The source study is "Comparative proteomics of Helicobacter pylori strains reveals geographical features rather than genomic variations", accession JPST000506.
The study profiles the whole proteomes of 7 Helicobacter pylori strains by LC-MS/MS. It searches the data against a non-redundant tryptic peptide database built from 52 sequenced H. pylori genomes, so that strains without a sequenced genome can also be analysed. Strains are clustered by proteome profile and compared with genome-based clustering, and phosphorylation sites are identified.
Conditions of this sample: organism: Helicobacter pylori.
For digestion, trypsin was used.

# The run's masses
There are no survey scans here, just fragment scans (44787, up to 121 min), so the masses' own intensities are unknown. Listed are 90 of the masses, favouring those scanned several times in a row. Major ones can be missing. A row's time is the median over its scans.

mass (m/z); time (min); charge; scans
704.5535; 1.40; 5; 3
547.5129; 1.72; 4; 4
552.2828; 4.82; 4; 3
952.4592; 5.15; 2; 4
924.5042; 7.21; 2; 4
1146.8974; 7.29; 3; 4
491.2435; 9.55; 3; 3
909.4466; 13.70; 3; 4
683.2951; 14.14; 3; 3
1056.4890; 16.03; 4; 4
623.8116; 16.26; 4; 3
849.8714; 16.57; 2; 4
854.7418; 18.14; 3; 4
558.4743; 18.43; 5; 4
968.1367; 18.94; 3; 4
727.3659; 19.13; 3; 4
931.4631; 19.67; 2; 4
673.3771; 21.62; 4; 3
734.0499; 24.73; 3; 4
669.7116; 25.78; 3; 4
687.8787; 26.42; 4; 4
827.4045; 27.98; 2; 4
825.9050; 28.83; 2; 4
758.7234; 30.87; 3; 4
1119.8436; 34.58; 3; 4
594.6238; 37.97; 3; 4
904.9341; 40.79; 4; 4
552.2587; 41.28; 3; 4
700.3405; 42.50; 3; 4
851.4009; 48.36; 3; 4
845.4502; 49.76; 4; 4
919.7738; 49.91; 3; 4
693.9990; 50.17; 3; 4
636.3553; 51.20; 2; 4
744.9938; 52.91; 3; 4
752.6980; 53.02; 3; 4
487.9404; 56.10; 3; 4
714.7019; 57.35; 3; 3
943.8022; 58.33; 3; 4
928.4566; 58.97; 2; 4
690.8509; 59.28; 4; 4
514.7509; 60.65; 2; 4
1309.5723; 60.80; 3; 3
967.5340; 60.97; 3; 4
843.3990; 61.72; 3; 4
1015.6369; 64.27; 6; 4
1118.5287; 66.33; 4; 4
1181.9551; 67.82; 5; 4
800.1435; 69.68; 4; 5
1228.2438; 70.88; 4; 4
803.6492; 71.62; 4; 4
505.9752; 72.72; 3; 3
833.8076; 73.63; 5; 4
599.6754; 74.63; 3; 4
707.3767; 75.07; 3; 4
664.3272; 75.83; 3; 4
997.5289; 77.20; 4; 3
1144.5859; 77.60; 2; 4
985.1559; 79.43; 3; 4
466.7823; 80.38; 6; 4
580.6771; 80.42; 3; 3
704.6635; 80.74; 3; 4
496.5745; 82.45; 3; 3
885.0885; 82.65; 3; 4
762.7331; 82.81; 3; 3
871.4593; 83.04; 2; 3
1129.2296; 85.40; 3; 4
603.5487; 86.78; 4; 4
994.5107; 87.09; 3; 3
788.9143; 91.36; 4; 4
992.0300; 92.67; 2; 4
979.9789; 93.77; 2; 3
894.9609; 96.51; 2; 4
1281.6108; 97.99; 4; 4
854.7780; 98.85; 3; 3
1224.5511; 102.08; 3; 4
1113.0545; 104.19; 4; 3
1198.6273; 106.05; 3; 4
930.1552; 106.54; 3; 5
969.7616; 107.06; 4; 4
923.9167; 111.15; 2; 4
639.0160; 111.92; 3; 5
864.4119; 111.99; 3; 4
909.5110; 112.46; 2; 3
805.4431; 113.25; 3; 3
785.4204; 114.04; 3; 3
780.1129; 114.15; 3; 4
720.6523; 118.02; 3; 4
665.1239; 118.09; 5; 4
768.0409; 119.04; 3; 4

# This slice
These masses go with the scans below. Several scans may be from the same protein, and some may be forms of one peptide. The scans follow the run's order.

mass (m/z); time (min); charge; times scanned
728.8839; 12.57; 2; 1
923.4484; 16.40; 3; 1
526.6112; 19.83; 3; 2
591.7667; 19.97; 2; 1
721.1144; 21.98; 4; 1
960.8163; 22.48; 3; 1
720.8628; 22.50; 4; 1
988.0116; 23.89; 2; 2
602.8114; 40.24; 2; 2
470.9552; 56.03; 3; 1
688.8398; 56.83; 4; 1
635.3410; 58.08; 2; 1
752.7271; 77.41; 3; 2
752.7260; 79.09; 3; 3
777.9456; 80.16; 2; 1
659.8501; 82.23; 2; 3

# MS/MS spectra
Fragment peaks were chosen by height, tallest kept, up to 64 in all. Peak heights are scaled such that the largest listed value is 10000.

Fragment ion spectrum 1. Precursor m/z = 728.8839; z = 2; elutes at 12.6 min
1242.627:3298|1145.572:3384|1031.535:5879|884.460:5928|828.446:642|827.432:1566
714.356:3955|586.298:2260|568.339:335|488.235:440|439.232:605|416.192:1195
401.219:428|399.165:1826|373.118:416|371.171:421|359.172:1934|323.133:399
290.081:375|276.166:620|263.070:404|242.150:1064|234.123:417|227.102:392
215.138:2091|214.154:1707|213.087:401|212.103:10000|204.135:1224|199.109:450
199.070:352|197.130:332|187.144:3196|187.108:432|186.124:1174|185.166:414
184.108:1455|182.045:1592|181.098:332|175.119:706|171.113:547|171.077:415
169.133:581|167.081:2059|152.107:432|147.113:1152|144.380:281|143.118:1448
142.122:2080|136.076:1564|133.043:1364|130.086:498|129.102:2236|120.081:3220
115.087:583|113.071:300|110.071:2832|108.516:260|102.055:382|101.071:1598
Fragment matches:
101.071  immonium Q
120.081  immonium F
136.076  immonium Y
143.118  int(GI-CO)
171.113  int(GI)
175.119  y1
181.098  int(TP-H2O)
184.108  int(PN-CO)
187.144  a2
197.130  b2-H2O
199.109  int(TP)
212.103  int(PN)
214.154  int(IQ-CO)
215.138  b2
242.150  int(IQ)
276.166  y2
359.172  int(PNF)
416.192  int(PNFG)
439.232  y3
586.298  y4
714.356  y5
827.432  y6
884.460  y7
1031.535  y8
1145.572  y9
1242.627  y10
Best hit: LTPNFGIQFYTR [high]

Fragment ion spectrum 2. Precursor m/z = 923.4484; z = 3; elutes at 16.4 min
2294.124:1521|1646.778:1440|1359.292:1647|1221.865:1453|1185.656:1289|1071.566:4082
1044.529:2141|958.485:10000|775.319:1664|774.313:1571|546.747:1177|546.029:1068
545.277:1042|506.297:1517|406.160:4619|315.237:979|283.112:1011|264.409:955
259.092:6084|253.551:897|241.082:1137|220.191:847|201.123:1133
Fragment matches:
241.082  b2-H2O
259.092  b2
406.160  b3
506.297  y4
1044.529  y10
1646.778  y15-NH3
Best hit: EEFVLSPM(ox)VGTFYHAPSPGAEPYVK [low]

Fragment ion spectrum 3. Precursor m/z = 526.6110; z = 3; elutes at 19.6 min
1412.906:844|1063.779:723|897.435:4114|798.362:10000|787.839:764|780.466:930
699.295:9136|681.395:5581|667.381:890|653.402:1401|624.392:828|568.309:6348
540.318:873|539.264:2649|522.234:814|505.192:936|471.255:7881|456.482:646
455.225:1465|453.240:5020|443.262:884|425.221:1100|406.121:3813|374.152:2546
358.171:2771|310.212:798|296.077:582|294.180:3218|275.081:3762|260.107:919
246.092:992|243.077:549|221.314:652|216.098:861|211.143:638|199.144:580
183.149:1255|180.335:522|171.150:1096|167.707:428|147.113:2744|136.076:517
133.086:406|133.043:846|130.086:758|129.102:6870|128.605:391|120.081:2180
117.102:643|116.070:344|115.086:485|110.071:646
Fragment matches:
120.081  immonium F
129.102  y1-H2O
130.086  y1-NH3
133.043  immonium C(cam)
147.113  y1
171.150  int(VV-CO)
183.149  int(LP-CO)
199.144  int(VV)
211.143  int(LP)
246.092  int(NM)
260.107  int(VC(cam))
275.081  int(C(cam)N)
294.180  y2
310.212  int(PIV)
358.171  b3
374.152  int(VC(cam)N)
406.121  int(C(cam)NM)
425.221  y3
443.262  a4
453.240  b4-H2O
471.255  b4
505.192  int(VC(cam)NM)
522.234  y4-NH3
539.264  y4
540.318  a5
568.309  b5
653.402  a6
681.395  b6
699.295  y5
780.466  b7
798.362  y6
897.435  y7
Best hit: DNKLPIVVC(cam)NMFK [high]

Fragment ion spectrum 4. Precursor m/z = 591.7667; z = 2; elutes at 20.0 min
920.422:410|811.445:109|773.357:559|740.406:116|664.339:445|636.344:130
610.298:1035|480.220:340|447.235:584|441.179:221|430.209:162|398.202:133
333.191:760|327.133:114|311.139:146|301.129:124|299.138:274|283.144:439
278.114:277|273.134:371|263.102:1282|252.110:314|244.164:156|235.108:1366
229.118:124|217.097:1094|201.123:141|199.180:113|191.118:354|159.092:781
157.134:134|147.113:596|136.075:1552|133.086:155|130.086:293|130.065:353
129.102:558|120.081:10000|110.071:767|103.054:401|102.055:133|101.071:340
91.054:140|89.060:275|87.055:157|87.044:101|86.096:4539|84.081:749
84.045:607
Fragment matches:
84.081  immonium K-NH3
87.055  immonium N
120.081  immonium F
129.102  y1-H2O
130.086  y1-NH3
136.075  immonium Y
147.113  y1
159.092  immonium W
235.108  a2
263.102  b2
273.134  int(NW-CO)
278.114  int(YN)
283.144  int(FY-CO)
299.138  int(YY-CO)
301.129  int(NW)
311.139  int(FY)
327.133  int(YY)
333.191  y2
430.209  y3-NH3
441.179  int(YYN)
447.235  y3
610.298  y4
773.357  y5
920.422  y6
Best hit: FDFYYNWK [high]

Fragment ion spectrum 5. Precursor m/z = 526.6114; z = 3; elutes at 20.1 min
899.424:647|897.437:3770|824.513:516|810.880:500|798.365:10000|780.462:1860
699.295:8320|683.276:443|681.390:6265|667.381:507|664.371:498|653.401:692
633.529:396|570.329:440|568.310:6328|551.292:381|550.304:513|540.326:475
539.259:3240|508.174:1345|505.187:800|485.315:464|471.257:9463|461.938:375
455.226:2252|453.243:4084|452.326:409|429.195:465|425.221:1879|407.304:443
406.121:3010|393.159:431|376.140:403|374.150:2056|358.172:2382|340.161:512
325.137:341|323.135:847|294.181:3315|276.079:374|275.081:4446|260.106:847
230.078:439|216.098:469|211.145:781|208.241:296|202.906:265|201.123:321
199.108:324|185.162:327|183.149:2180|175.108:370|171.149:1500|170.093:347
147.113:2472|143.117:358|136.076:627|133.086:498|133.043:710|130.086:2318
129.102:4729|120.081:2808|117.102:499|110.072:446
Same precursor as scan 3. Recurring here: scan 3's b6, b7, y1, y2, y3, y5, y6 and y7.
Fragment matches:
120.081  immonium F
129.102  y1-H2O
130.086  y1-NH3
133.043  immonium C(cam)
147.113  y1
183.149  int(LP-CO)
211.145  int(LP)
230.078  b2
260.106  int(VC(cam))
275.081  int(C(cam)N)
294.181  y2
340.161  b3-H2O
358.172  b3
374.150  int(VC(cam)N)
393.159  int(NMF)
406.121  int(C(cam)NM)
425.221  y3
452.326  int(KLPI)
453.243  b4-H2O
471.257  b4
505.187  int(VC(cam)NM)
550.304  b5-H2O
568.310  b5
653.401  a6
664.371  b6-NH3
681.390  b6
699.295  y5
780.462  b7
798.365  y6
897.437  y7
Best hit: DNKLPIVVC(cam)NMFK [high]

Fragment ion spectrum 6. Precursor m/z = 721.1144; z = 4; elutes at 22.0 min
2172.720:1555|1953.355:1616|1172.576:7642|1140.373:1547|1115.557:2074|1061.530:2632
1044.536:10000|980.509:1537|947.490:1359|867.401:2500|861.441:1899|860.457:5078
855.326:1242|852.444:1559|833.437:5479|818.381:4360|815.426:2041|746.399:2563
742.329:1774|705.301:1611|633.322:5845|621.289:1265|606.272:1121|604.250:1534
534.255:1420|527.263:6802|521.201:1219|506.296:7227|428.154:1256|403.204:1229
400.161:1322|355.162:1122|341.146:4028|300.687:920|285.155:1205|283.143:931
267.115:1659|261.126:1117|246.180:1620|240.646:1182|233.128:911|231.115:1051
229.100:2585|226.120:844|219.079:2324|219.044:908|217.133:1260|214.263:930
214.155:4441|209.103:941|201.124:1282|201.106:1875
Fragment matches:
226.120  int(PGA)
246.180  y2
355.162  int(PGAE)
506.296  y4
534.255  b4
633.322  b5
746.399  b6
815.426  b7-H2O
833.437  b7
860.457  y8
1044.536  y10
1061.530  b9
Best hit: KEEFVLSPMVGTFYHAPSPGAEPYVK isolated at M+1 [fairly high]

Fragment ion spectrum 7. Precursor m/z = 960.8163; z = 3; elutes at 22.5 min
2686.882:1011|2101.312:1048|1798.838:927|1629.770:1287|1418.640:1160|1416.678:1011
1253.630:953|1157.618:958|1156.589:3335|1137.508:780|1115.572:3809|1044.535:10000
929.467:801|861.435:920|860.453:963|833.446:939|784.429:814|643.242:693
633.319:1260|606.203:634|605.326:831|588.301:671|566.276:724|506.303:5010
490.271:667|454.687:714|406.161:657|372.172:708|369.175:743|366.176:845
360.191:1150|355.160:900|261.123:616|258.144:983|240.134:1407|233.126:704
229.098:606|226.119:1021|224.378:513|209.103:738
Fragment matches:
209.103  int(HA)
226.119  int(PGA)
229.098  int(PM)
233.126  int(PY-CO)
240.134  b2-H2O
258.144  b2
261.123  int(PY)
355.160  int(PGAE)
360.191  int(PYV)
369.175  b3-H2O
406.161  int(EEF)
506.303  y4
605.326  a5
633.319  b5
833.446  b7
860.453  y8
929.467  y9-H2O
1044.535  y10
1115.572  y11
Best hit: KEEFVLSPMVGTFYHAPSPGAEPYVK [fairly high]

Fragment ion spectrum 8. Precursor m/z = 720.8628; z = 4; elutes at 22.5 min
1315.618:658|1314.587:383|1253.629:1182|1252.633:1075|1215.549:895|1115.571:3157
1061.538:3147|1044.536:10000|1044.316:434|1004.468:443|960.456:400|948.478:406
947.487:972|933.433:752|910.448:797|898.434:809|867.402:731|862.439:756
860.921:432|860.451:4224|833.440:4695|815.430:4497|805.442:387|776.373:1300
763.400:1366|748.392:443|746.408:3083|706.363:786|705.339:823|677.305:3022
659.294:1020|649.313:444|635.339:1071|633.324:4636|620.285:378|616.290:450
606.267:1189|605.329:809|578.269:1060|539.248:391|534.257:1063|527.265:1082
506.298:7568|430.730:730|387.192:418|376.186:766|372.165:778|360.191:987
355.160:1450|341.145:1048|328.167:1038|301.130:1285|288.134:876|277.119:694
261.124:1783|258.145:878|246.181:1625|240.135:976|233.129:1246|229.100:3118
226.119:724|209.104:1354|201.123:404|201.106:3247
The same neutral mass as scan 7, in a different charge state and at about the same time. Recurring here: that scan's b2, b5, b7, y4, y8, y10 and y11.
Fragment matches:
201.106  int(PM-CO)
201.123  int(LS)
209.104  int(HA)
226.119  int(PGA)
229.100  int(PM)
233.129  int(PY-CO)
240.135  b2-H2O
246.181  y2
258.145  b2
261.124  int(PY)
277.119  int(EF)
301.130  int(YH)
328.167  int(PMV)
355.160  int(PGAE)
360.191  int(PYV)
372.165  int(YHA)
376.186  int(EFV)
387.192  b3
430.730  y8^2
506.298  y4
534.257  b4
539.248  int(PSPGAE)
605.329  a5
633.324  b5
635.339  y5
746.408  b6
763.400  y7
805.442  a7
815.430  b7-H2O
833.440  b7
860.451  y8
860.921  y16^2
910.448  y17^2
947.487  y9
1044.536  y10
1061.538  b9
1115.571  y11
1252.633  y12
1253.629  y12+i
Best hit: KEEFVLSPMVGTFYHAPSPGAEPYVK [high]

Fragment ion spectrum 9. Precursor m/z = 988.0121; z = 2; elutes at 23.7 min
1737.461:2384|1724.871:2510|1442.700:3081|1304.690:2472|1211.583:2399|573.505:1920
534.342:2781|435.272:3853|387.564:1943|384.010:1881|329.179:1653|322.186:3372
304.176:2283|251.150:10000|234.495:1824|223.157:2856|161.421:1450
Fragment matches:
304.176  y2-H2O
322.186  y2
534.342  y4
1211.583  b11
Best hit: GYGMGKTQIFQTEIVFR [low]

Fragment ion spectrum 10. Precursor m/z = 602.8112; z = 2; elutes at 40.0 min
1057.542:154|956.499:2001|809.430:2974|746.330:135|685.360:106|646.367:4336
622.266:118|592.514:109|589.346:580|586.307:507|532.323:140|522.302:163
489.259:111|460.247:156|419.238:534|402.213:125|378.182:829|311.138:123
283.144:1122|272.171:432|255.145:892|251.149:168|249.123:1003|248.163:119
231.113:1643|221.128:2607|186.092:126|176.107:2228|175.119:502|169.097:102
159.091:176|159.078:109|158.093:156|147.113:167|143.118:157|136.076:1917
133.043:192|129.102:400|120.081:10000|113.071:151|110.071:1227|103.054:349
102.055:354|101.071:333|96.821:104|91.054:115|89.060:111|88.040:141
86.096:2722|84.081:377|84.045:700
Fragment matches:
86.096  immonium L/I
120.081  immonium F
136.076  immonium Y
158.093  y1-NH3
175.119  y1
221.128  a2
231.113  b2-H2O
249.123  b2
255.145  y2-NH3
272.171  y2
283.144  int(FY-CO)
311.138  int(FY)
378.182  b3-H2O
402.213  y3-NH3
419.238  y3
532.323  y4
589.346  y5
646.367  y6
809.430  y7
956.499  y8
1057.542  y9
Best hit: FTFYGGIFPR [high]

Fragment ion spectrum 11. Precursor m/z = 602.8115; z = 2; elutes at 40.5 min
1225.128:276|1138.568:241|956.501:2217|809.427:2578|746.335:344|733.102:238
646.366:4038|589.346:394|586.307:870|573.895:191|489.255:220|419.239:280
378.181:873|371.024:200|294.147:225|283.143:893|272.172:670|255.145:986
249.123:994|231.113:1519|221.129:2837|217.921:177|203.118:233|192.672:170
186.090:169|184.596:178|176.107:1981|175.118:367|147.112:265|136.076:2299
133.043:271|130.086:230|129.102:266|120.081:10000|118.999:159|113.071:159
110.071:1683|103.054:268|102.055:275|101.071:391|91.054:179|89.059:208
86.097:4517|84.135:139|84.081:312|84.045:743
Same precursor as scan 10. Shared peaks include scan 10's b2, y1, y2, y3, y5, y6, y7 and y8.
Fragment matches:
86.097  immonium L/I
120.081  immonium F
136.076  immonium Y
175.118  y1
221.129  a2
231.113  b2-H2O
249.123  b2
255.145  y2-NH3
272.172  y2
378.181  b3-H2O
419.239  y3
589.346  y5
646.366  y6
809.427  y7
956.501  y8
Best hit: FTFYGGIFPR [high]

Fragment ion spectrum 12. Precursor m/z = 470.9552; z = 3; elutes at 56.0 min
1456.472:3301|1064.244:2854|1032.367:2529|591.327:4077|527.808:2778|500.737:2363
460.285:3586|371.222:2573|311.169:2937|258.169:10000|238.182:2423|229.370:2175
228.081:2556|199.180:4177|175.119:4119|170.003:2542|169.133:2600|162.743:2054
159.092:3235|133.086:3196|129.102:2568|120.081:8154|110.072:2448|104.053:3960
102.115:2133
Fragment matches:
104.053  immonium M
175.119  y1
199.180  a2
311.169  int(PVN)
460.285  y4
591.327  y5
Best hit: ILPVNVALMVSVR [fairly high]

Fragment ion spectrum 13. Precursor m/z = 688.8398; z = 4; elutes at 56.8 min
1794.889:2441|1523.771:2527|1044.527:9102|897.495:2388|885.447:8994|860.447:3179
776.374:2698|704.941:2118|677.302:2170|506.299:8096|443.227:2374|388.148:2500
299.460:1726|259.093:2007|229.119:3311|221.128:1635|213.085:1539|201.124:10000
Against scan 8, this peptide measures about 128.09 Da lighter. Shared peaks include scan 8's y4, y8 and y10. Moved by the same mass: that scan's b3 to 259.093 (b2 here).
Fragment matches:
259.093  b2
388.148  b3-H2O
506.299  y4
860.447  y8
1044.527  y10
Best hit: EEFVLSPMVGTFYHAPSPGAEPYVK [low]

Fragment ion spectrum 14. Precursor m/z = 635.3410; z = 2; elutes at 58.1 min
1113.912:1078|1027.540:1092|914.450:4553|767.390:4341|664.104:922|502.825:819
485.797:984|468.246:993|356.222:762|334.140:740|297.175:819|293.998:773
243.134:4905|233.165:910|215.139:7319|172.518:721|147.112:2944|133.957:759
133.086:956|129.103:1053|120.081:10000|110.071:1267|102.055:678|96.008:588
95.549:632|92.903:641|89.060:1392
Fragment matches:
102.055  a1
120.081  immonium F
129.103  y1-H2O
147.112  y1
215.139  a2
243.134  b2
334.140  int(FGE)
356.222  b3
468.246  y4
767.390  y7
914.450  y8
1027.540  y9
Best hit: ELLFGELSSFK [high]

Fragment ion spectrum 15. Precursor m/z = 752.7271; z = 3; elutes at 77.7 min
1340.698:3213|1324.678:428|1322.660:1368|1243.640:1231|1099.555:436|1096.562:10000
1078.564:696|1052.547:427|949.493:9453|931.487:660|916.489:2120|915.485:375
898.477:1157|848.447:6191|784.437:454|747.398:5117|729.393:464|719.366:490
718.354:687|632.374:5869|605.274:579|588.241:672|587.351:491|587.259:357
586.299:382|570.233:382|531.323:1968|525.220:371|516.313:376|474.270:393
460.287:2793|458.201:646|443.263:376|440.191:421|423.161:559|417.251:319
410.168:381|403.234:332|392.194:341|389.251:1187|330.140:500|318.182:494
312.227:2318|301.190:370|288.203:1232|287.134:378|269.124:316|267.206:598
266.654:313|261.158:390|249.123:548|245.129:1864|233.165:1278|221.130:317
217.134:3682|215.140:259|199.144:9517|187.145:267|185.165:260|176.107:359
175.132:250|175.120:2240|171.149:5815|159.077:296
Fragment matches:
159.077  int(GT)
171.149  a2
175.120  y1
187.145  int(TL-CO)
199.144  b2
215.140  int(TL)
217.134  int(PF-CO)
221.130  int(FT-CO)
233.165  int(IF-CO)
245.129  int(PF)
249.123  int(FT)
261.158  int(IF)
269.124  int(GNP)
287.134  int(GAGT)
288.203  y2
312.227  b3
318.182  int(IFG)
330.140  int(GTGN)
389.251  y3
392.194  int(PFF)
417.251  int(VIFG)
443.263  y4-NH3
460.287  y4
516.313  b5
531.323  y5
587.351  b6
632.374  y6
729.393  y7-H2O
747.398  y7
784.437  b9-H2O
848.447  y8
898.477  b10-H2O
916.489  b10
931.487  y9-H2O
949.493  y9
1078.564  y10-H2O
1096.562  y10
1243.640  y11
1322.660  y12-H2O
1340.698  y12
Best hit: VVIFGAGTGNPFFTTDTAATLR [high]

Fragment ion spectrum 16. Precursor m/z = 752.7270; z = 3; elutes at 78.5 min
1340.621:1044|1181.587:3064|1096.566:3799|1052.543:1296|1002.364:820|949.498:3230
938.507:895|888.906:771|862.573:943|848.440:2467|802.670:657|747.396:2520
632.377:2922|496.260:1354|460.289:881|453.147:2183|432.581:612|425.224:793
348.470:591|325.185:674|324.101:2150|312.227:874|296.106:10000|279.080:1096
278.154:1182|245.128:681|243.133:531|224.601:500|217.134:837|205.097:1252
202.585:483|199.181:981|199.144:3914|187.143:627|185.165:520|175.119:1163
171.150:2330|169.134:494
Same precursor as scan 15. The peaks in common include that scan's b3, y1, y4, y6, y7, y8, y9 and y10.
Fragment matches:
171.150  a2
175.119  y1
199.144  b2
312.227  b3
460.289  y4
632.377  y6
747.396  y7
848.440  y8
949.498  y9
1096.566  y10
Best hit: VVIFGAGTGNPFFTTDTAATLR [fairly high]
Another precursor seems to contribute: C(cam)YENSLLEAFMK/2 at m/z 752.84, with y2 278.154, b2 324.101, y3 425.224, b3 453.147, y4 496.260, y8 938.507, y9 1052.543, y10 1181.587

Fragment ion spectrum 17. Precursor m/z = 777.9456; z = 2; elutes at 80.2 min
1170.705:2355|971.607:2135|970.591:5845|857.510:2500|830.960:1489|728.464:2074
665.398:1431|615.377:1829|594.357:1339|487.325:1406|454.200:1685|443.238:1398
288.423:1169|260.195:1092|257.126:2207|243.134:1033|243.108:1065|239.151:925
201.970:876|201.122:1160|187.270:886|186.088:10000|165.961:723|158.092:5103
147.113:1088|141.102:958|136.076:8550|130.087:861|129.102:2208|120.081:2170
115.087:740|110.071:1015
Fragment matches:
129.102  y1-H2O
130.087  y1-NH3
147.113  y1
158.092  a2
186.088  b2
201.122  int(SI)
243.108  int(QN)
243.134  int(IE)
257.126  b3
260.195  y2
454.200  b5-H2O
487.325  y4
615.377  y5
728.464  y6
857.510  y7
970.591  y8
1170.705  y10
Best hit: NAAQSIIEIQNLLK [high]

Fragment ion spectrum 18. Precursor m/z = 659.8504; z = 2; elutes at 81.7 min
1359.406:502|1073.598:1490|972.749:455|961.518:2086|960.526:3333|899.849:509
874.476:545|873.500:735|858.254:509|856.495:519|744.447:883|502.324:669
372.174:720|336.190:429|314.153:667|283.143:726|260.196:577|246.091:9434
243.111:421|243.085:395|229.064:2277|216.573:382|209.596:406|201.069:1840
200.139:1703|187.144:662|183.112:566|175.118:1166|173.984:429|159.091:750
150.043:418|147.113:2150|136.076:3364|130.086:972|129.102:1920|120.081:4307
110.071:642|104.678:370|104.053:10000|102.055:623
Fragment matches:
102.055  immonium E
104.053  immonium M
129.102  y1-H2O
130.086  y1-NH3
147.113  y1
229.064  b2-NH3
246.091  b2
260.196  y2
372.174  int(EIE)
502.324  y4
744.447  y6
873.500  y7
960.526  y8
1073.598  y9
Best hit: MNLSEIEELIK [high]

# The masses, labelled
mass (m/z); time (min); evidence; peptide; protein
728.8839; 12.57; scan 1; LTPNFGIQFYTR; Uncharacterized protein (A0A438ZJB2)
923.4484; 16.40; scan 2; EEFVLSPM(ox)VGTFYHAPSPGAEPYVK (uncertain); Biotin carboxyl carrier protein of acetyl-CoA carboxylase (A0A1A9H927), if the peptide is right
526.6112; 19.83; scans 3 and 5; DNKLPIVVC(cam)NMFK; pyrH
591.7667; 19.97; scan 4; FDFYYNWK; Uncharacterized protein (A0A438ZJB2)
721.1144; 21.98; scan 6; KEEFVLSPMVGTFYHAPSPGAEPYVK isolated at M+1; Biotin carboxyl carrier protein of acetyl-CoA carboxylase (A0A1A9H927)
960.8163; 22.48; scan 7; KEEFVLSPMVGTFYHAPSPGAEPYVK; Biotin carboxyl carrier protein of acetyl-CoA carboxylase (A0A1A9H927)
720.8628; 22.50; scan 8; KEEFVLSPMVGTFYHAPSPGAEPYVK; Biotin carboxyl carrier protein of acetyl-CoA carboxylase (A0A1A9H927)
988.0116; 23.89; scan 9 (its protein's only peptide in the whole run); GYGMGKTQIFQTEIVFR (uncertain); Competence protein (A0AB74KNS4), if the peptide is right (rests on one peptide)
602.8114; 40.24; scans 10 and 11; FTFYGGIFPR; Uncharacterized protein (A0A438ZJB2)
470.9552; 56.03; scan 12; ILPVNVALMVSVR; kch
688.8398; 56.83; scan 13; EEFVLSPMVGTFYHAPSPGAEPYVK (uncertain); Biotin carboxyl carrier protein of acetyl-CoA carboxylase (A0A1A9H927), if the peptide is right
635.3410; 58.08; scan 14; ELLFGELSSFK; nhaA
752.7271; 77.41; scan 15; VVIFGAGTGNPFFTTDTAATLR; pyrH
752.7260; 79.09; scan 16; VVIFGAGTGNPFFTTDTAATLR; pyrH
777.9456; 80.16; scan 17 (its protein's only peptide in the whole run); NAAQSIIEIQNLLK; queE (rests on one peptide)
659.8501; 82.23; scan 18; MNLSEIEELIK; Biotin carboxyl carrier protein of acetyl-CoA carboxylase (A0A1A9H927)

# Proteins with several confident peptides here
- Scans 1, 4, 10 and 11: 3 peptides of Uncharacterized protein (EC574_04190, A0A438ZJB2). These scans cover residues 59-70, 110-119 and 359-366 of its 416 residues.
- Scans 3, 5, 15 and 16: 2 peptides of Uridylate kinase (pyrH, P56106). These scans cover residues 130-151 and 209-221 of its 240 residues.
- Scans 6, 7, 8 and 18: 2 peptides of Biotin carboxyl carrier protein of acetyl-CoA carboxylase (AA973_04810, A0A1A9H927). These scans cover residues 1-11 and 82-107 of its 161 residues. Scans 2 and 13 may belong here too.